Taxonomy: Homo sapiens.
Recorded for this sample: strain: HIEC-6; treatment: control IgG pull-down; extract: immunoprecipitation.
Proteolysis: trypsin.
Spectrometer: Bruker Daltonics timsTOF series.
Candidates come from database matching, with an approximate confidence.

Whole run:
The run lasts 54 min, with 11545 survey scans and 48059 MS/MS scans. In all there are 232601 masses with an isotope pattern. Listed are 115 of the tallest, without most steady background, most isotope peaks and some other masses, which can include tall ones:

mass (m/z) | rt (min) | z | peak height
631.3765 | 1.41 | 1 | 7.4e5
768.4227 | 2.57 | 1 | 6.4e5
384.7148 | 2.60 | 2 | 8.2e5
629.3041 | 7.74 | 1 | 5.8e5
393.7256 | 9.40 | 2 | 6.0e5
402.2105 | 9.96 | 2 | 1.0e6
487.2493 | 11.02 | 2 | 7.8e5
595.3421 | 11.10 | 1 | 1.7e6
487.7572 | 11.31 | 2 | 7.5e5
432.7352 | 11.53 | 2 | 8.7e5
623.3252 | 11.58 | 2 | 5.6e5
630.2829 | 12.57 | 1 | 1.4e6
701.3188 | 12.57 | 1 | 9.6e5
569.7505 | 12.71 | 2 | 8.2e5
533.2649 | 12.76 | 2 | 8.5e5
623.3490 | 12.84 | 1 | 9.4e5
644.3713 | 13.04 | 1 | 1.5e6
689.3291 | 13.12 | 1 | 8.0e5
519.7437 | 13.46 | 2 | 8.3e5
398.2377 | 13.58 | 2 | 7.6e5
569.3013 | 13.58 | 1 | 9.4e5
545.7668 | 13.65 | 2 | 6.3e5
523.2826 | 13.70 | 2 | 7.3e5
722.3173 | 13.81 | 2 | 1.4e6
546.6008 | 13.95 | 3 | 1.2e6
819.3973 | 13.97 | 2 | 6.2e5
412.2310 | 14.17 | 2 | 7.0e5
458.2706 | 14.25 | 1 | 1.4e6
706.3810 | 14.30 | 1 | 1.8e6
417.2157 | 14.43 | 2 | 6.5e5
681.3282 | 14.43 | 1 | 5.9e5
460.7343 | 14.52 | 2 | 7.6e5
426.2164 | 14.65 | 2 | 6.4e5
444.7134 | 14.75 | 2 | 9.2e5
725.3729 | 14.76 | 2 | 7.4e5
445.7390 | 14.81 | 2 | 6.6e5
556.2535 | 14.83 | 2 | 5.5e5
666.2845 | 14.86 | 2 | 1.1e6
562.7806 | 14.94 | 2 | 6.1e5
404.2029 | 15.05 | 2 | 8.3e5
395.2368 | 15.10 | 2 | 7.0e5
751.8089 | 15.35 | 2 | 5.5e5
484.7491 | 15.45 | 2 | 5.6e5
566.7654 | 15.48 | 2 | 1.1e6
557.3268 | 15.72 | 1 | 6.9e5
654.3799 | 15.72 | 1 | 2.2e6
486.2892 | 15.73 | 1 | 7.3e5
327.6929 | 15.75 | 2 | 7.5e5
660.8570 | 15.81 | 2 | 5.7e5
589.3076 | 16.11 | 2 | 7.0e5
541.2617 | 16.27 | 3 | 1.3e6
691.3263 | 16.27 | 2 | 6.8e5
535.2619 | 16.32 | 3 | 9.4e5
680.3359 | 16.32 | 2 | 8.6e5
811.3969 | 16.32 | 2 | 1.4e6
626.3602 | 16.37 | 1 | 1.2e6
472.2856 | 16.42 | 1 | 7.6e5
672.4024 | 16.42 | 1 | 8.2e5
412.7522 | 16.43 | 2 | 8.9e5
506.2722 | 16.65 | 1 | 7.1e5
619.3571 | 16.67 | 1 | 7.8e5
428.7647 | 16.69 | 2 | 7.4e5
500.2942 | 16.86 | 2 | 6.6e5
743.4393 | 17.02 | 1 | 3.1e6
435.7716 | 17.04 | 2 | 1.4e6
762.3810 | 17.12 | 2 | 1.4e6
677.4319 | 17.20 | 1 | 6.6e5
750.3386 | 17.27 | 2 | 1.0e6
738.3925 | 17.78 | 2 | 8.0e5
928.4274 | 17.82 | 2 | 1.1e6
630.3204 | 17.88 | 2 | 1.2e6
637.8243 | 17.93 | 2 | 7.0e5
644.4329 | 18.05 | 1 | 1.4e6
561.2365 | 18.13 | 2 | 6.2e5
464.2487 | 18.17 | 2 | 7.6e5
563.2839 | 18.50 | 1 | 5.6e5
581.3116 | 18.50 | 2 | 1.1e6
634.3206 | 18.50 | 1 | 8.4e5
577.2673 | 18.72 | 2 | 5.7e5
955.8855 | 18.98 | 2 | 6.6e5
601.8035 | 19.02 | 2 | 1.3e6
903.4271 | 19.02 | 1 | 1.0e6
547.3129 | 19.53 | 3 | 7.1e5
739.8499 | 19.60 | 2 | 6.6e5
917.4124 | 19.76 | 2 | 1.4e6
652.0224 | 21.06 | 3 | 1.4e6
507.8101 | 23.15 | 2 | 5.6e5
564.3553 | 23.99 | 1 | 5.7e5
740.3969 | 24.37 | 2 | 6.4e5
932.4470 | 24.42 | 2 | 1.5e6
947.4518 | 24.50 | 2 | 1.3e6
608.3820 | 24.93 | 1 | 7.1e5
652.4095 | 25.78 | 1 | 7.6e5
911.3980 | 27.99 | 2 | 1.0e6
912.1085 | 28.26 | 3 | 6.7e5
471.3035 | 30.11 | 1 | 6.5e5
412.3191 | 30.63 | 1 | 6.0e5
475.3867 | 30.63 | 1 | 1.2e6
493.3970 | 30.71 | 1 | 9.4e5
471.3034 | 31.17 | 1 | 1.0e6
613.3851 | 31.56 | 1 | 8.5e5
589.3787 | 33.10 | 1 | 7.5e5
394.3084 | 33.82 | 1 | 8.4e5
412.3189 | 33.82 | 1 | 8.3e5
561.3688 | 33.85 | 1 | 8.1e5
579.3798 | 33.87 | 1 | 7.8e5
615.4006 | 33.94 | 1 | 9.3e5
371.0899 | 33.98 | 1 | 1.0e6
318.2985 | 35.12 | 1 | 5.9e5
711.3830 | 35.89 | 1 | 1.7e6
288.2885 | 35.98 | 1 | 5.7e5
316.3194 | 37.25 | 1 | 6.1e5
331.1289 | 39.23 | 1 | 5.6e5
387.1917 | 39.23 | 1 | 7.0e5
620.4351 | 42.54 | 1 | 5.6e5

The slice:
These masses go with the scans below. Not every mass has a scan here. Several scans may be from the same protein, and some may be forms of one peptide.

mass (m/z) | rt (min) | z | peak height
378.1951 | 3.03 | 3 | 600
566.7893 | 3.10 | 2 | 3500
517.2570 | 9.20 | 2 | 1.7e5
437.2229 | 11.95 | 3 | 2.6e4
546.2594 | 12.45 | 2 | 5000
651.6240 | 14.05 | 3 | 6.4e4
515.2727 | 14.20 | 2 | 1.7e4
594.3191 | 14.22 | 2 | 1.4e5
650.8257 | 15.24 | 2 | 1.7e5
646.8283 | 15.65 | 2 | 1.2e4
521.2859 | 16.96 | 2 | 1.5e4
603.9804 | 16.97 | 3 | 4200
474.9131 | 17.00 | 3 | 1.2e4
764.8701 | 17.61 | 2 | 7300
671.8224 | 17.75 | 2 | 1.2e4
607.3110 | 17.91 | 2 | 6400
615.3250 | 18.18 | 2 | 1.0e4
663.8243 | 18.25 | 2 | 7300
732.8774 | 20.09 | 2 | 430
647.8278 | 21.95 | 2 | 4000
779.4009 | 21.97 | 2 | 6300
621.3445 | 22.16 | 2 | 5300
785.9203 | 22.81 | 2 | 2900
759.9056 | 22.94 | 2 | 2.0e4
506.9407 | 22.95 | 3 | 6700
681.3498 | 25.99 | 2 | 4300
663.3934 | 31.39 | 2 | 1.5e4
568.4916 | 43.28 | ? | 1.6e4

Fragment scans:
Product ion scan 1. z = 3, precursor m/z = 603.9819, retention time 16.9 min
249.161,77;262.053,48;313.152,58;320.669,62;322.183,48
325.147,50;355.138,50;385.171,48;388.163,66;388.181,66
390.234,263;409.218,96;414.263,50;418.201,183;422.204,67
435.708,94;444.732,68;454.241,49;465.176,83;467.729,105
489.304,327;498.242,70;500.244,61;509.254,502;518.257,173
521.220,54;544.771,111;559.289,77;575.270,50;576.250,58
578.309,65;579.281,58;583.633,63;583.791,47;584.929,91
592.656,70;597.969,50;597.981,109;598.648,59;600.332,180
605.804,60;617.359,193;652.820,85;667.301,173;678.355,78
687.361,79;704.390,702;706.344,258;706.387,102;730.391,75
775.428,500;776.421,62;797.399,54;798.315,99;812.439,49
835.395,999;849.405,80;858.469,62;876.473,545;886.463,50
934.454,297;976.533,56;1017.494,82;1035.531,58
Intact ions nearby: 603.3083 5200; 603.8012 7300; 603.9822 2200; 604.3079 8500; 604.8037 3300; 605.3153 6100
Putative IDs: no peptide assigned

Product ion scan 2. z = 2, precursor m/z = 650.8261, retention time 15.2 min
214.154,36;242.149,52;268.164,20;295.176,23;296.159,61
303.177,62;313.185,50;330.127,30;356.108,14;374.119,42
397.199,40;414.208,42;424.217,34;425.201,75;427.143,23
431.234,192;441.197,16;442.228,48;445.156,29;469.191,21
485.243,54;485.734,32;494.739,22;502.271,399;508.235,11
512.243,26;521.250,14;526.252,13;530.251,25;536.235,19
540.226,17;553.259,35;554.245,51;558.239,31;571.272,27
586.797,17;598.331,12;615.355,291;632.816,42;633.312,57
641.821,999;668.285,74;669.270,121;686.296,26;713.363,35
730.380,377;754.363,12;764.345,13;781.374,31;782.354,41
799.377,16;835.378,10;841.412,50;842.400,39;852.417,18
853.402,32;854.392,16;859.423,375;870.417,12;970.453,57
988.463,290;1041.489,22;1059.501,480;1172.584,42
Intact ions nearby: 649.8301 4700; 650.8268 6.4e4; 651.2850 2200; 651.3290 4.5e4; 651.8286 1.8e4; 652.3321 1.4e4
Putative IDs:
1. QLAEEDLAQQR (prob. 99%)
Fragment ions: 214.154: a2+, 242.149: b2+, 295.176: b3-H2O+, 296.159: b3-NH3+, 303.177: y2+, 313.185: b3+, 330.127: internal AEE, 356.108: internal EED-H2O, 374.119: internal EED, 414.208: y3-NH3+, 424.217: b4-H2O+, 425.201: b4-NH3+, 431.234: y3+, 442.228: b4+, 445.156: internal AEED, 485.243: y4-NH3+, 485.734: y8-H2O++, 494.739: y8++, 502.271: y4+, 521.250: y9-H2O++, 530.251: y9++, 553.259: b5-H2O+, 554.245: b5-NH3+, 571.272: b5+, 586.797: y10++, 598.331: y5-NH3+, 615.355: y5+, 641.821: precursor-H2O++, 668.285: b6-H2O+, 669.270: b6-NH3+, 686.296: b6+, 730.380: y6+, 781.374: b7-H2O+, 782.354: b7-NH3+, 799.377: b7+, 841.412: y7-H2O+, 842.400: y7-NH3+, 859.423: y7+, 870.417: b8+, 970.453: y8-H2O+, 988.463: y8+, 1041.489: y9-H2O+, 1059.501: y9+, 1172.584: y10+

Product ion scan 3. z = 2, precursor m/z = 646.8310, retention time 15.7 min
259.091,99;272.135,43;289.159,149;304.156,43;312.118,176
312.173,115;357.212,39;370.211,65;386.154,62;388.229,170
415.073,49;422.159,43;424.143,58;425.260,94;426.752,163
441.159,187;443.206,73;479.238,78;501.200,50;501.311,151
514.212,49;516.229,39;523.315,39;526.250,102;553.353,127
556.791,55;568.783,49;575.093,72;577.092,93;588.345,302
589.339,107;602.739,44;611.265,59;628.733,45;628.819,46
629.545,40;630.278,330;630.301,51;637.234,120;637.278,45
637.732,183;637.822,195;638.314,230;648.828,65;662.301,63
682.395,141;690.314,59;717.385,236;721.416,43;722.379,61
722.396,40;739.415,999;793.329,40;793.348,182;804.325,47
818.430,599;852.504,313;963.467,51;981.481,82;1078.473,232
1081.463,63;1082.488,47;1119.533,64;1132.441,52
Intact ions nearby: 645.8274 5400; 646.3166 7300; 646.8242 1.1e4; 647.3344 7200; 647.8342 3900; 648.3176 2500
Putative IDs:
1. [Gln->pyro-Glu]-QAEEIGEKLHR (prob. 99%)
Fragment ions: 259.091: internal EE, 312.118: b3+, 312.173: y2+, 370.211: y6++, 425.260: y3+, 426.752: y7++, 441.159: b4+, 553.353: y4+, 611.265: b6+, 637.822: precursor-H2O++, 638.314: precursor-NH3++, 682.395: y5+, 721.416: y6-H2O+, 722.396: y6-NH3+, 739.415: y6+, 852.504: y7+, 963.467: b9-H2O+, 981.481: b9+

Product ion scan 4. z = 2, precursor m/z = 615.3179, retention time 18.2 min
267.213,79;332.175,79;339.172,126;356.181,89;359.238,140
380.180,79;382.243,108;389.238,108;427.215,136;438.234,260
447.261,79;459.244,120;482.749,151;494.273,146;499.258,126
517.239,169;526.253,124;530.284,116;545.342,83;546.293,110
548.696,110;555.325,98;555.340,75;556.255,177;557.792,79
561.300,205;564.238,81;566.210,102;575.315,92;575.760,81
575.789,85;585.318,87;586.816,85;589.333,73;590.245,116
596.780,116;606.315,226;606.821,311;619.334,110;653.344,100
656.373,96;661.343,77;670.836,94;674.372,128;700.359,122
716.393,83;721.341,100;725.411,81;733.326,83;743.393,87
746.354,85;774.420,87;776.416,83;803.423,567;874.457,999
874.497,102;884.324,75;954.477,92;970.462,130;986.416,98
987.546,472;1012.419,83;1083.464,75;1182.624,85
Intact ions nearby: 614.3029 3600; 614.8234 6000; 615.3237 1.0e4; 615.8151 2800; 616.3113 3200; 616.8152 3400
Putative IDs:
1. [Acetyl]-EAIAELEREK (prob. 90%)
Fragment ions: 356.181: b3+, 427.215: b4+, 494.273: y8++, 556.255: b5+, 561.300: y4+, 606.315: precursor-H2O++, 606.821: precursor-NH3++, 656.373: y5-H2O+, 674.372: y5+, 803.423: y6+, 874.457: y7+, 954.477: b8+, 987.546: y8+

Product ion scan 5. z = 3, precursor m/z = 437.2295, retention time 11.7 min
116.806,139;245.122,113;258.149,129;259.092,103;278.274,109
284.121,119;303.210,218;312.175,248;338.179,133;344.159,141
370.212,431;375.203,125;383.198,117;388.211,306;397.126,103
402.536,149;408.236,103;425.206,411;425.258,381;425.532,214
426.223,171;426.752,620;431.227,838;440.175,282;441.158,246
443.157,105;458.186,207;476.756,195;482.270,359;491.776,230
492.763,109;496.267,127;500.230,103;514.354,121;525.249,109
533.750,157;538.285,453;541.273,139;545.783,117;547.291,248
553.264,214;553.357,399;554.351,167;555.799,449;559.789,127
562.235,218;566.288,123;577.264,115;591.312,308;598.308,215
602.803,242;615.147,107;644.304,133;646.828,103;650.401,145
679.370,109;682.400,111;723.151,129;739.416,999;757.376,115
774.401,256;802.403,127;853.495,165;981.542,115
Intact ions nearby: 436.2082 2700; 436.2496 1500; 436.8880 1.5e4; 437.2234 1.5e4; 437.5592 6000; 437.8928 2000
Against scan 3, the neutral mass is about 17.02 Da heavier. Recurring here: that scan's y2+, y3+, y4+, y5+, y6+, y6++ and y7++. Moved by the same mass: scan 3's b4+ to 458.186.
Putative IDs:
1. QAEEIGEKLHR (prob. 99%)
Fragment ions: 259.092: internal EE, 312.175: y2+, 370.212: y6++, 408.236: y3-NH3+, 425.258: y3+, 426.752: y7++, 431.227: precursor-H2O+++, 440.175: b4-H2O+, 441.158: b4-NH3+, 458.186: b4+, 482.270: y8-H2O++, 547.291: y9-NH3++, 553.264: b5-H2O+, 553.357: y4+, 555.799: y9++, 591.312: y10++, 682.400: y5+, 739.416: y6+, 981.542: y8+

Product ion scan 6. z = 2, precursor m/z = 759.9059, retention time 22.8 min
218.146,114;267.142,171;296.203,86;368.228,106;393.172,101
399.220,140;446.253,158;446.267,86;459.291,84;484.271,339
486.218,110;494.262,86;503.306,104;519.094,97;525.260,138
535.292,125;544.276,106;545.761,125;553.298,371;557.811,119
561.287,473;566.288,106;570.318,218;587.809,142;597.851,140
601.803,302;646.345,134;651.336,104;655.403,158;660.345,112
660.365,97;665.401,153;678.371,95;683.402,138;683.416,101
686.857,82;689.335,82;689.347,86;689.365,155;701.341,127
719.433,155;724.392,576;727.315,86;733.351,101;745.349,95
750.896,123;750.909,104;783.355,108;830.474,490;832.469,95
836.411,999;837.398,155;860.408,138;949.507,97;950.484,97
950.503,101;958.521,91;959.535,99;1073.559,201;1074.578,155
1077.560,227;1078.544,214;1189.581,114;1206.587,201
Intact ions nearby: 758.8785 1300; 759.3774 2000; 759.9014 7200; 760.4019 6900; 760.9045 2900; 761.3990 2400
Putative IDs:
1. AKLEQLFQDEVAK (prob. 99%)
Fragment ions: 218.146: y2+, 446.267: y4+, 484.271: internal LEQL, 553.298: b5-NH3+, 561.287: y5+, 570.318: b5+, 601.803: b10++, 651.336: b11++, 660.345: y11++, 665.401: b6-H2O+, 683.402: b6+, 686.857: b12++, 689.347: y6+, 724.392: y12++, 750.909: precursor-H2O++, 830.474: b7+, 836.411: y7+, 949.507: y8+, 950.503: y8+ isotope, 958.521: b8+, 1073.559: b9+, 1077.560: y9+, 1189.581: y10-NH3+, 1206.587: y10+

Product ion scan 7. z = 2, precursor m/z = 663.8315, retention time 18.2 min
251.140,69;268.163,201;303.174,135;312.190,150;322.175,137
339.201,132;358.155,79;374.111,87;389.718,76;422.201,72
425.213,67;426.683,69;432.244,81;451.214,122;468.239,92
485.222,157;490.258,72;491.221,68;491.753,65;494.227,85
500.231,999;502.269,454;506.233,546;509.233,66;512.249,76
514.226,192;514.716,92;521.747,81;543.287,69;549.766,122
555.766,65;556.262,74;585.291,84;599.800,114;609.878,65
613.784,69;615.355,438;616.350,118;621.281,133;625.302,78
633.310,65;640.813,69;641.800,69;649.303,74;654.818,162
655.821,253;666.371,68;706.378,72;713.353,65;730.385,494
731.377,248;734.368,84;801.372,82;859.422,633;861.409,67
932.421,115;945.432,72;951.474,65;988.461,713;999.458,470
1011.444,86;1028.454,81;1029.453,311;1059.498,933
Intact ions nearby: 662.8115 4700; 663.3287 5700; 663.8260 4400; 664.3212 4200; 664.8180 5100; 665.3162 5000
Against scan 2, the neutral mass is about 26.01 Da heavier. The peaks in common include that scan's y2+, y4+, y5+, y6+, y7+, y8+ and y9+. Moved by the same mass: that scan's b2+ to 268.163, b3+ to 339.201, b4+ to 468.239.
Putative IDs:
1. [Delta:H(2)C(2)]-QLAEEDLAQQR (prob. 60%)
2. none of these (prob. 40%)
Fragment ions: 251.140: b2-NH3+, 268.163: b2+, 303.174: y2+, 322.175: b3-NH3+, 339.201: b3+, 358.155: internal EDL, 451.214: b4-NH3+, 468.239: b4+, 502.269: y4+, 521.747: y9-NH3++, 615.355: y5+, 654.818: precursor-H2O++, 713.353: y6-NH3+, 730.385: y6+, 859.422: y7+, 988.461: y8+, 1059.498: y9+

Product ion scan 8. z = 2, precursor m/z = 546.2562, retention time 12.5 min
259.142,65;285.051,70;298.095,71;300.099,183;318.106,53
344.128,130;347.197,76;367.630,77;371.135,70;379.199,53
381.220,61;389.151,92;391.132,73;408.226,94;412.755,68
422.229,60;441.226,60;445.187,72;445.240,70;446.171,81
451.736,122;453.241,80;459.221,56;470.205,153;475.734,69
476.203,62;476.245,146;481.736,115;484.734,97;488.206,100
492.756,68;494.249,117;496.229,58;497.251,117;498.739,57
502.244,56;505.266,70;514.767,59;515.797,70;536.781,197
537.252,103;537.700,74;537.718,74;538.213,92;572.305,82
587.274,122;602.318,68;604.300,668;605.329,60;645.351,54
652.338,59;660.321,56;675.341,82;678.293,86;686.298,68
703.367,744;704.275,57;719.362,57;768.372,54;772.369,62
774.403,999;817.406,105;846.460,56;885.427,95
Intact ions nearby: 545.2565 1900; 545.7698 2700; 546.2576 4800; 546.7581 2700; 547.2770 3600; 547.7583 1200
Putative IDs:
1. [Acetyl]-M[Oxidation]QAVQEATR (prob. 80%)
2. none of these (prob. 20%)
Fragment ions: 259.142: y2-NH3+, 300.099: b2-H2O+, 318.106: b2+, 347.197: y3+, 371.135: b3-H2O+, 379.199: y7-NH3++, 389.151: b3+, 451.736: y8++, 459.221: y4-NH3+, 470.205: b4-H2O+, 476.245: y4+, 488.206: b4+, 537.252: precursor-H2O++, 587.274: y5-NH3+, 604.300: y5+, 703.367: y6+, 774.403: y7+, 885.427: y8-NH3+

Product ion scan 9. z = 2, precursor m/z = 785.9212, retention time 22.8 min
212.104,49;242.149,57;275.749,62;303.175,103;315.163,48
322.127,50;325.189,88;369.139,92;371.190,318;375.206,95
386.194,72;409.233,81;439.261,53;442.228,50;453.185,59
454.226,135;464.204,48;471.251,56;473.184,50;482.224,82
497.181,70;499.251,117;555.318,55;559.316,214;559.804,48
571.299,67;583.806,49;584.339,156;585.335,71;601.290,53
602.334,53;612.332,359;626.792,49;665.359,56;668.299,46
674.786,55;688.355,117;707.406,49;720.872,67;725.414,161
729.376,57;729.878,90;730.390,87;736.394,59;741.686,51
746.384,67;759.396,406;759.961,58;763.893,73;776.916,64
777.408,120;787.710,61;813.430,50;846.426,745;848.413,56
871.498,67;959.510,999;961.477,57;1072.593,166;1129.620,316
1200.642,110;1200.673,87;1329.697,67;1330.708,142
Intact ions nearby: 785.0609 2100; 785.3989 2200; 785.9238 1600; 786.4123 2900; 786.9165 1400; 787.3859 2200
Putative IDs:
1. LQEAGILSAEE[Methyl]LQR (prob. 85%)
2. none of these (prob. 15%)
Fragment ions: 242.149: b2+, 303.175: y2+, 371.190: b3+, 442.228: b4+, 471.251: y8-H2O++, 482.224: b5-NH3+, 499.251: b5+, 559.316: y4+, 584.339: a6+, 612.332: b6+, 688.355: y5+, 707.406: b7-H2O+, 720.872: y13-NH3++, 725.414: b7+, 729.376: y13++, 729.878: y13++ isotope, 759.396: y6+, 776.916: precursor-H2O++, 777.408: precursor-NH3++, 846.426: y7+, 959.510: y8+, 1072.593: y9+, 1129.620: y10+, 1200.642: y11+, 1329.697: y12+

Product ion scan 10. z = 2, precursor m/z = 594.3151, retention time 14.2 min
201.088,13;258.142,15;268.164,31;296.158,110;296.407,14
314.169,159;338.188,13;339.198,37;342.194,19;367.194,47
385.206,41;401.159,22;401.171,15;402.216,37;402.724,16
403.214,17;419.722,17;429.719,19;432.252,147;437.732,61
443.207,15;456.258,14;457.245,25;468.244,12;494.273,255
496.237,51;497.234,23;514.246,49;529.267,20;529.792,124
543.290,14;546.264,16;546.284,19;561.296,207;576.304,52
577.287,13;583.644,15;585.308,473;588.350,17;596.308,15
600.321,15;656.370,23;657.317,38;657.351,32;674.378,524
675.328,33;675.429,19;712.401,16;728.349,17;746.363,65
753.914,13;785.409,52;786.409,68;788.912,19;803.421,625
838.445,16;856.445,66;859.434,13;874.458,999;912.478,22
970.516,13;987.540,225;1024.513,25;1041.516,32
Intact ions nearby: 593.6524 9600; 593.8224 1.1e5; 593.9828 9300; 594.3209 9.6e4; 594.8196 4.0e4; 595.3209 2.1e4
Compared with scan 4, this peptide measures about 42.01 Da lighter. The peaks in common include scan 4's y4+, y5+, y6+, y7+, y8+ and y8++. Moved by the same mass: scan 4's b3+ to 314.169, b4+ to 385.206, b5+ to 514.246, b8+ to 912.478.
Putative IDs:
1. EAIAELEREK (prob. 99%)
Fragment ions: 201.088: b2+, 258.142: y2-H2O+, 296.158: b3-H2O+, 314.169: b3+, 367.194: b4-H2O+, 385.206: b4+, 402.216: y6++, 432.252: y3+, 437.732: y7++, 494.273: y8++, 496.237: b5-H2O+, 514.246: b5+, 529.792: y9++, 543.290: y4-H2O+, 561.296: y4+, 585.308: precursor-H2O++, 656.370: y5-H2O+, 657.351: y5-NH3+, 674.378: y5+, 785.409: y6-H2O+, 803.421: y6+, 856.445: y7-H2O+, 874.458: y7+, 912.478: b8+, 970.516: y8-NH3+, 987.540: y8+, 1041.516: b9+

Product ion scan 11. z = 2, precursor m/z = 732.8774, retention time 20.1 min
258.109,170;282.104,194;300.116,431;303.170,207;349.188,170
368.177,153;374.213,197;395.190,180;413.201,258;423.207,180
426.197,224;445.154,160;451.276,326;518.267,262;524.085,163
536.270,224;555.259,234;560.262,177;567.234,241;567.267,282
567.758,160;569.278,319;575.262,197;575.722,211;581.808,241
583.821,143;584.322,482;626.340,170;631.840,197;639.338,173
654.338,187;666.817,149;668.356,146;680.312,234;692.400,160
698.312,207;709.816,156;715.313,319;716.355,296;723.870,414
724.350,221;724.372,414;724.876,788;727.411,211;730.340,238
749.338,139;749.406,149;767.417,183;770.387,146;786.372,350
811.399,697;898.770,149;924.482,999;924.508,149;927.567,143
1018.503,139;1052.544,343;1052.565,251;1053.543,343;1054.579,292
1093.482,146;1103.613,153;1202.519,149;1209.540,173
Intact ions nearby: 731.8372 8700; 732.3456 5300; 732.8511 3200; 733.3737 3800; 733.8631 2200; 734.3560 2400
Putative IDs: no peptide assigned

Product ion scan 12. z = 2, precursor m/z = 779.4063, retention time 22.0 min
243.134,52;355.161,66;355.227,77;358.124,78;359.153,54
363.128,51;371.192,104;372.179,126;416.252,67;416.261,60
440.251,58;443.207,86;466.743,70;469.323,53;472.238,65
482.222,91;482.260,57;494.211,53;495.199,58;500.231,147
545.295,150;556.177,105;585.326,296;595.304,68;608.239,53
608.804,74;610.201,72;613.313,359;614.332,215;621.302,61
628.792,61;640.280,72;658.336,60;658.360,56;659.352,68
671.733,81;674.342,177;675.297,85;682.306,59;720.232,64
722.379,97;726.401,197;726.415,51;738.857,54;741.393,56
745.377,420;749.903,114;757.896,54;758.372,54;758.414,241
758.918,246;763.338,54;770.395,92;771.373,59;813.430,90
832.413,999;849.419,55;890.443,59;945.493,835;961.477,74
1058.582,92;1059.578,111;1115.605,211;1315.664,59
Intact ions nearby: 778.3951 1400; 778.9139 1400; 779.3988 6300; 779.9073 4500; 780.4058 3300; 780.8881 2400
Putative IDs:
1. LQ[Deamidated]EAGILSAEELQR (prob. 98%)
Fragment ions: 243.134: b2+, 371.192: internal ELQ, 372.179: b3+, 416.261: y3+, 443.207: b4+, 472.238: a5+, 482.222: b5-H2O+, 500.231: b5+, 545.295: y4+, 595.304: b6-H2O+, 613.313: b6+, 658.336: y12++, 674.342: y5+, 726.401: b7+, 745.377: y6+, 770.395: precursor-H2O++, 813.430: b8+, 832.413: y7+, 945.493: y8+, 1058.582: y9+, 1059.578: y9+ isotope, 1115.605: y10+, 1315.664: y12+

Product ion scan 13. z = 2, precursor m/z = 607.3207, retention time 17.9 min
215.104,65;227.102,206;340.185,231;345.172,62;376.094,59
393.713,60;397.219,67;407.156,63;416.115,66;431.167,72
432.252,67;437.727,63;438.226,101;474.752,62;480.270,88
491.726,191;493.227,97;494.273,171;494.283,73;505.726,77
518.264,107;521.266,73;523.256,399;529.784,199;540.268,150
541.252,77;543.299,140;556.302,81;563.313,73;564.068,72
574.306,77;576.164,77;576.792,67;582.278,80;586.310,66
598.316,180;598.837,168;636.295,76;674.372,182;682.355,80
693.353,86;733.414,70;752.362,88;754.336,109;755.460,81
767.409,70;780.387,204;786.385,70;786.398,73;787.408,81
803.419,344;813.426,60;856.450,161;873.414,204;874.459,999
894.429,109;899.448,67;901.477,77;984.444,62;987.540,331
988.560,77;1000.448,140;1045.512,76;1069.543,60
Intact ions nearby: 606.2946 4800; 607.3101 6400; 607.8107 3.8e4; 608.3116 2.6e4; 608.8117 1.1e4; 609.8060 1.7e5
Relative to scan 10, the neutral mass is about 26.01 Da heavier. Recurring here: scan 10's y3+, y5+, y6+, y7+, y7++, y8+, y8++ and y9++. Shifted by that mass: scan 10's b2+ to 227.102, b3+ to 340.185, b5+ to 540.268.
Putative IDs:
1. [Delta:H(2)C(2)]-EAIAELEREK (prob. 90%)
Fragment ions: 227.102: b2+, 340.185: b3+, 432.252: y3+, 437.727: y7++, 494.273: y8++, 529.784: y9++, 540.268: b5+, 598.316: precursor-H2O++, 674.372: y5+, 786.398: y6-NH3+, 803.419: y6+, 856.450: y7-H2O+, 874.459: y7+, 987.540: y8+

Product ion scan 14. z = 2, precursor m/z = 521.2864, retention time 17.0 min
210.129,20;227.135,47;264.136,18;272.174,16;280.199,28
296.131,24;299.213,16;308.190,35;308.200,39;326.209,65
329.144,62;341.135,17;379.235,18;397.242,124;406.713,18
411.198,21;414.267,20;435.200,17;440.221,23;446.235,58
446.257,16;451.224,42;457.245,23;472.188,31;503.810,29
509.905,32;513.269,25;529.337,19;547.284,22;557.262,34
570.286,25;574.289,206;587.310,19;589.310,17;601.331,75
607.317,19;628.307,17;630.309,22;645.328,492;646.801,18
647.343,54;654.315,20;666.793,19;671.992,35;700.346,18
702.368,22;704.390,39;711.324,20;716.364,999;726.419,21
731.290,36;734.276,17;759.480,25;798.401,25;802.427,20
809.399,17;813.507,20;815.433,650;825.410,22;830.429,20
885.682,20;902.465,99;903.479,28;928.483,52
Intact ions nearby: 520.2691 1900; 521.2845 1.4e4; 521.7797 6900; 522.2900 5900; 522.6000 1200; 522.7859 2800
Putative IDs:
1. [Delta:H(2)C(2)]-LSVAAQEAAR (prob. 80%)
2. none of these (prob. 20%)
Fragment ions: 227.135: b2+, 326.209: b3+, 329.144: internal AQE, 379.235: b4-H2O+, 397.242: b4+, 446.235: y4+, 557.262: y5-NH3+, 574.289: y5+, 628.307: y6-NH3+, 645.328: y6+, 716.364: y7+, 798.401: y8-NH3+, 815.433: y8+, 902.465: y9+

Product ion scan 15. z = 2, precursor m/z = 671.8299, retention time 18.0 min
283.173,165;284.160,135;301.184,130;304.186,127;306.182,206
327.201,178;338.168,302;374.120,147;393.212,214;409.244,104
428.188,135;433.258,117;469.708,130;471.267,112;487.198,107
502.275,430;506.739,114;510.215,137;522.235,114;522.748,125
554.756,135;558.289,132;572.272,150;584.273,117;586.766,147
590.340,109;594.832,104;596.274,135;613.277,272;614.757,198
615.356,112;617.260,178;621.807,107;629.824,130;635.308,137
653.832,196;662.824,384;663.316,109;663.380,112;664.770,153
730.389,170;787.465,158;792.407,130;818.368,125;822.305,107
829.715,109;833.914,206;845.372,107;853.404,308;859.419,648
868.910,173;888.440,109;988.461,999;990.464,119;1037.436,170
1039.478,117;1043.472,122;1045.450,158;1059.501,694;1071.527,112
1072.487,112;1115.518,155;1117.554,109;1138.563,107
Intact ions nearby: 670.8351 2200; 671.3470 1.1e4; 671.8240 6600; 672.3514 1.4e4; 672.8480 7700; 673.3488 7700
Against scan 2, the neutral mass is about 42.01 Da heavier. Recurring here: scan 2's y4+, y5+, y6+, y7+, y8+ and y9+. Moved by the same mass: scan 2's b2+ to 284.160, b5+ to 613.277.
Putative IDs:
1. [Acetyl]-QLAEEDLAQQR (prob. 75%)
2. none of these (prob. 25%)
Fragment ions: 284.160: b2+, 327.201: a3+, 338.168: b3-NH3+, 374.120: internal EED, 487.198: internal EEDL, 502.275: y4+, 613.277: b5+, 615.356: y5+, 662.824: precursor-H2O++, 663.316: precursor-NH3++, 730.389: y6+, 859.419: y7+, 988.461: y8+, 1059.501: y9+

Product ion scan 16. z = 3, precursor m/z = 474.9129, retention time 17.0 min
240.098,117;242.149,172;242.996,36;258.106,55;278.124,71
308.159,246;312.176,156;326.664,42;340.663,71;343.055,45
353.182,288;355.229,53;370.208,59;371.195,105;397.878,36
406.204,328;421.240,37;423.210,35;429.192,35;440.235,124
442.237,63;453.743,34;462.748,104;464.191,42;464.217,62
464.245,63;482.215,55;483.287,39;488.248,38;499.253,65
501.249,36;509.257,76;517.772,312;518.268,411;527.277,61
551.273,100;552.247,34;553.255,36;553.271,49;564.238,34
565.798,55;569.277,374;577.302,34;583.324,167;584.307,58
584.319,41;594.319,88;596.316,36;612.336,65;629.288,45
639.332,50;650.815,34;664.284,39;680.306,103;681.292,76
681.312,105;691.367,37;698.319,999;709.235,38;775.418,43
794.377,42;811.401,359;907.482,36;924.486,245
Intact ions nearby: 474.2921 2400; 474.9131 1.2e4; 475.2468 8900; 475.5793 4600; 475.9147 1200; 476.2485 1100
Putative IDs:
1. EQLQLLEEQHR (prob. 99%)
Fragment ions: 240.098: b2-H2O+, 242.149: internal QL, 258.106: b2+, 312.176: y2+, 340.663: y5-H2O++, 353.182: b3-H2O+, 370.208: internal QLQ, 371.195: b3+, 406.204: y6++, 423.210: y3-NH3+, 440.235: y3+, 453.743: y7-H2O++, 462.748: y7++, 483.287: internal QLQL, 499.253: b4+, 517.772: y8-H2O++, 518.268: y8-NH3++, 551.273: y4-H2O+, 552.247: y4-NH3+, 569.277: y4+, 583.324: y9++, 594.319: b5-H2O+, 612.336: b5+, 680.306: y5-H2O+, 681.292: y5-NH3+, 698.319: y5+, 794.377: y6-NH3+, 811.401: y6+, 924.486: y7+

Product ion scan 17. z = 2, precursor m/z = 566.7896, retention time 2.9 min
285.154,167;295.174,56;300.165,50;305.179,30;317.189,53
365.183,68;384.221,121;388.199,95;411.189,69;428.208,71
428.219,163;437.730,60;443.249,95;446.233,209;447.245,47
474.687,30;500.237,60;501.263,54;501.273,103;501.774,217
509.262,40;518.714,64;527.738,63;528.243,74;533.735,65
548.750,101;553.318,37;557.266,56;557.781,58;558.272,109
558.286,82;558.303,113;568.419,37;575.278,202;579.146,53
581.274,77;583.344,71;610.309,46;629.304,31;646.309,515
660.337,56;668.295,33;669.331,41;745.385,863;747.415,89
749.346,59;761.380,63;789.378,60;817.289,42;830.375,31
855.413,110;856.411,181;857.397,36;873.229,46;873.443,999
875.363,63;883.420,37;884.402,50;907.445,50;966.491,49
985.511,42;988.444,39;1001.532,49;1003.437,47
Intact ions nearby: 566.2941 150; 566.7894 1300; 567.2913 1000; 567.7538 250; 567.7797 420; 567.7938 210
Putative IDs:
1. MKQVAEEAAR (prob. 99%)
Fragment ions: 300.165: y3-NH3+, 317.189: y3+, 388.199: b3+, 428.219: y4-H2O+, 446.233: y4+, 501.273: y9++, 557.266: y5-H2O+, 557.781: precursor-H2O++, 558.286: precursor-NH3++, 558.303: b5+, 575.278: y5+, 646.309: y6+, 669.331: b6-H2O+, 745.385: y7+, 855.413: y8-H2O+, 856.411: y8-NH3+, 873.443: y8+, 1001.532: y9+

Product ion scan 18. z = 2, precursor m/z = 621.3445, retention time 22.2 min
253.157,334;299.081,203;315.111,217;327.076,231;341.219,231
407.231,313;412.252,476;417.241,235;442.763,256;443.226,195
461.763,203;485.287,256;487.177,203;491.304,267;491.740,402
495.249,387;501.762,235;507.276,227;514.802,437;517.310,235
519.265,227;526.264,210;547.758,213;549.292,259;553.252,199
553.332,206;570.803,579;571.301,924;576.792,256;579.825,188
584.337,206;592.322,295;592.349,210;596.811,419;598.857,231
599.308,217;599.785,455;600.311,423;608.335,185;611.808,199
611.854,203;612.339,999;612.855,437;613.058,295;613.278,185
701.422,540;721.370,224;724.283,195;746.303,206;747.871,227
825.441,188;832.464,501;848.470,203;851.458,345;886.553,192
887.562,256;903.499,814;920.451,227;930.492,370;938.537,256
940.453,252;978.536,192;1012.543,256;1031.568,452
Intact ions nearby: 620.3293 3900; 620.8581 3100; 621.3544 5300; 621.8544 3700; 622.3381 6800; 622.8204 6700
Putative IDs: no confident match

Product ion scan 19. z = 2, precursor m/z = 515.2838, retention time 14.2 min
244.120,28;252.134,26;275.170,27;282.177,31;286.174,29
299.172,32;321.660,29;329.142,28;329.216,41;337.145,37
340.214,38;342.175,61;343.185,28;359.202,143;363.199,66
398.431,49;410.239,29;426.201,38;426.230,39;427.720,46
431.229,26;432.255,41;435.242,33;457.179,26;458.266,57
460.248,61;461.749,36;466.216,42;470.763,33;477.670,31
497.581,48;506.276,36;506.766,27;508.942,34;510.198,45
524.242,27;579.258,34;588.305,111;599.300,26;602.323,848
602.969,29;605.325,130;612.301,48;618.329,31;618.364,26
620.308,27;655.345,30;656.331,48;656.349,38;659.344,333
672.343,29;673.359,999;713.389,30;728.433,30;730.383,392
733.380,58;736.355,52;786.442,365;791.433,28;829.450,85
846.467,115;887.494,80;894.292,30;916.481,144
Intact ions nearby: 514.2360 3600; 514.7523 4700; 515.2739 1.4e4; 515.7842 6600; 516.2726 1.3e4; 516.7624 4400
Putative IDs:
1. LSVAAQE[Methyl]AAR (prob. 85%)
2. none of these (prob. 15%)
Fragment ions: 282.177: b3-H2O+, 321.660: y6-NH3++, 460.248: y4+, 506.276: precursor-H2O++, 506.766: precursor-NH3++, 588.305: y5+, 659.344: y6+, 713.389: b7+, 730.383: y7+, 829.450: y8+, 916.481: y9+

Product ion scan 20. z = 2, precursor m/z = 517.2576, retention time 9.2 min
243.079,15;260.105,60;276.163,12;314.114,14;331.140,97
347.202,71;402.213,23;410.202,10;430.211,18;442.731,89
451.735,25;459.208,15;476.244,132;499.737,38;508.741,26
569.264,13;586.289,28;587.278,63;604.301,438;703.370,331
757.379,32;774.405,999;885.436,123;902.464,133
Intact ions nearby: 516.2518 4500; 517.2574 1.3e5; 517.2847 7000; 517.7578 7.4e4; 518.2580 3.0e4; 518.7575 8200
Putative IDs:
1. MQAVQEATR (prob. 99%)
Fragment ions: 243.079: b2-NH3+, 260.105: b2+, 276.163: y2+, 314.114: b3-NH3+, 331.140: b3+, 347.202: y3+, 402.213: a4+, 430.211: b4+, 442.731: y8-H2O++, 451.735: y8++, 476.244: y4+, 508.741: precursor-NH3++, 586.289: y5-H2O+, 587.278: y5-NH3+, 604.301: y5+, 703.370: y6+, 757.379: y7-NH3+, 774.405: y7+, 885.436: y8-NH3+, 902.464: y8+

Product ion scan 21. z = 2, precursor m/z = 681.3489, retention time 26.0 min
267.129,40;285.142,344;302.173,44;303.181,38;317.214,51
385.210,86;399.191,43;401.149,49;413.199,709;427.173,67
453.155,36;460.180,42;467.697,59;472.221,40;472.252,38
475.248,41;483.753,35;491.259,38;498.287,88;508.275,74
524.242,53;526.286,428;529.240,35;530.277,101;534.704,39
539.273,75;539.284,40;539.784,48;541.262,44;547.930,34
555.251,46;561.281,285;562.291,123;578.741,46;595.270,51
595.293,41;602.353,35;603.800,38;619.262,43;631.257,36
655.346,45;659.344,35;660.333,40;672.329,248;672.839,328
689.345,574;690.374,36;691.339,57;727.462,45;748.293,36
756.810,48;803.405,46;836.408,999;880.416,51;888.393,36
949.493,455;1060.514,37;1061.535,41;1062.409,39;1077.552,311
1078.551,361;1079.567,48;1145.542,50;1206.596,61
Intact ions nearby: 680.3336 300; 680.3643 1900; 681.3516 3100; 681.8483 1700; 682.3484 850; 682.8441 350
Relative to scan 6, this peptide measures about 157.11 Da lighter. Shared peaks include that scan's y5+, y6+, y7+, y8+, y9+ and y10+. Shifted by that mass: scan 6's b5+ to 413.199 (b3+ here), b6+ to 526.286 (b4+ here).
Putative IDs:
1. [Acetyl]-LEQLFQDEVAK (prob. 85%)
2. none of these (prob. 15%)
Fragment ions: 267.129: b2-H2O+, 285.142: b2+, 317.214: y3+, 385.210: a3+, 413.199: b3+, 475.248: y8++, 498.287: a4+, 508.275: b4-H2O+, 526.286: b4+, 530.277: y9-H2O++, 539.284: y9++, 539.784: y9++ isotope, 561.281: y5+, 595.293: y10-NH3++, 603.800: y10++, 655.346: b5-H2O+, 672.329: precursor-H2O++, 672.839: precursor-NH3++, 689.345: y6+, 836.408: y7+, 949.493: y8+, 1060.514: y9-NH3+, 1077.552: y9+, 1078.551: y9+ isotope, 1206.596: y10+

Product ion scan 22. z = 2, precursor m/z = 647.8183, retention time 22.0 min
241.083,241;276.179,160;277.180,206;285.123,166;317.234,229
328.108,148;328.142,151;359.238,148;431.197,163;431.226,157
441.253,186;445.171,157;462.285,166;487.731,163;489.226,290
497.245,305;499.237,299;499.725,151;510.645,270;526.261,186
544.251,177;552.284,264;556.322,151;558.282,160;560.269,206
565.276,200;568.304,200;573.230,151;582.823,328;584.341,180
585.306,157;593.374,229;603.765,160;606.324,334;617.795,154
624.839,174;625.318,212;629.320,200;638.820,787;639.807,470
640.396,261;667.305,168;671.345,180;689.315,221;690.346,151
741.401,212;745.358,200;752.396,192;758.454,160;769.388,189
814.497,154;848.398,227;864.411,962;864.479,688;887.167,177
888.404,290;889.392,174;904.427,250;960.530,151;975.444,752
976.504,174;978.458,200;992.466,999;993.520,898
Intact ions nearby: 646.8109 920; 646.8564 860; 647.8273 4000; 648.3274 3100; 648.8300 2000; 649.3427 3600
Putative IDs:
1. [Acetyl]-FLQEEAEKMK (prob. 80%)
2. none of these (prob. 20%)
Fragment ions: 431.226: b3+, 487.731: y8-H2O++, 560.269: b4+, 606.324: y5+, 638.820: precursor-H2O++, 689.315: b5+, 864.411: y7+, 889.392: b7+, 975.444: y8-NH3+, 992.466: y8+

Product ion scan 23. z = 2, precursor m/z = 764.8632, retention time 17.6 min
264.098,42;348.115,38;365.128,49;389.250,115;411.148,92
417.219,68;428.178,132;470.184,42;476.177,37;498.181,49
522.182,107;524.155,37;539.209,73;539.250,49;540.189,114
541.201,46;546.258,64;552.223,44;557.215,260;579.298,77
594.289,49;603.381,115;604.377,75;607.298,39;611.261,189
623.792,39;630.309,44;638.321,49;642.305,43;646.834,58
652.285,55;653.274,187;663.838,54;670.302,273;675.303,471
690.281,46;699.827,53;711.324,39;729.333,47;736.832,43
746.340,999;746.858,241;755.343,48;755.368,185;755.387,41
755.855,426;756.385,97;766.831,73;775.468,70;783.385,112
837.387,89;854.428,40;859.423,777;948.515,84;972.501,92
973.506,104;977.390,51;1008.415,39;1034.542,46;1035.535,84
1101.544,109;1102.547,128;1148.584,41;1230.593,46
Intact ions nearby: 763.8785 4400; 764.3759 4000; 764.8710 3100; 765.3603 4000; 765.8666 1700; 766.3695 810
Putative IDs:
1. [Acetyl]-QQEELLAEENQR (prob. 75%)
2. none of these (prob. 25%)
Fragment ions: 411.148: b3-NH3+, 417.219: y3+, 428.178: b3+, 539.209: b4-H2O+, 540.189: b4-NH3+, 546.258: y4+, 557.215: b4+, 642.305: a5+, 652.285: b5-H2O+, 653.274: b5-NH3+, 670.302: b5+, 675.303: y5+, 746.340: y6+, 755.387: a6+, 755.855: precursor-H2O++, 783.385: b6+, 837.387: b7-NH3+, 854.428: b7+, 859.423: y7+, 972.501: y8+, 973.506: y8+ isotope, 1101.544: y9+, 1102.547: y9+ isotope, 1230.593: y10+

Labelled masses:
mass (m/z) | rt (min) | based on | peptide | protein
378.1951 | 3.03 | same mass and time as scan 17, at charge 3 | MKQVAEEAAR | PLEC
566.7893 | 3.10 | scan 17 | MKQVAEEAAR | PLEC
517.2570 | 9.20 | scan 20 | MQAVQEATR | PLEC
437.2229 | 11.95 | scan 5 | QAEEIGEKLHR | PLEC
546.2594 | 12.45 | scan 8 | [Acetyl]-M[Oxidation]QAVQEATR (uncertain) | PLEC, if the peptide is right
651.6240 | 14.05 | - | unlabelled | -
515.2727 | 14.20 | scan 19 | LSVAAQE[Methyl]AAR | PLEC
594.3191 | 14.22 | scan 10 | EAIAELEREK | PLEC
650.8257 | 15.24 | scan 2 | QLAEEDLAQQR | PLEC
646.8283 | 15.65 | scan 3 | [Gln->pyro-Glu]-QAEEIGEKLHR | PLEC
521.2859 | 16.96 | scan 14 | [Delta:H(2)C(2)]-LSVAAQEAAR (uncertain) | PLEC, if the peptide is right
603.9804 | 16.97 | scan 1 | unlabelled | -
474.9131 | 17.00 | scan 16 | EQLQLLEEQHR | PLEC
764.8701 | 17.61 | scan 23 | [Acetyl]-QQEELLAEENQR (uncertain) | PLEC, if the peptide is right
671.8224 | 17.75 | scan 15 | [Acetyl]-QLAEEDLAQQR (uncertain) | PLEC, if the peptide is right
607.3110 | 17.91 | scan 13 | [Delta:H(2)C(2)]-EAIAELEREK | PLEC
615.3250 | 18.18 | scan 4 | [Acetyl]-EAIAELEREK | PLEC
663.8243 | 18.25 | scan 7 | [Delta:H(2)C(2)]-QLAEEDLAQQR (uncertain) | PLEC, if the peptide is right
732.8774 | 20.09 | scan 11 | unlabelled | -
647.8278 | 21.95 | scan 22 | [Acetyl]-FLQEEAEKMK (uncertain) | PLEC, if the peptide is right
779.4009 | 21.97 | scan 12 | LQ[Deamidated]EAGILSAEELQR | PLEC
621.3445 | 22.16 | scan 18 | unlabelled | -
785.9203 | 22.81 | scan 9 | LQEAGILSAEE[Methyl]LQR | PLEC
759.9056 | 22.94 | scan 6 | AKLEQLFQDEVAK | PLEC
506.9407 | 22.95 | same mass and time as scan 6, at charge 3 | AKLEQLFQDEVAK | PLEC
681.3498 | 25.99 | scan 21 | [Acetyl]-LEQLFQDEVAK | PLEC
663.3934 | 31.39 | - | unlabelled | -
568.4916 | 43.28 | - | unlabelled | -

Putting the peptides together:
- Scans 2, 3, 4, 5, 6, 9, 10, 12, 13, 16, 17, 19, 20 and 21: 10 peptides of Plectin (PLEC, Q15149). These scans cover residues 2410-2429, 2432-2442, 2453-2461, 2546-2556, 2587-2596, 2651-2663, 2733-2743 and 2795-2808 of its 4684 residues. Scans 7, 8, 14, 15, 22 and 23 may belong here too.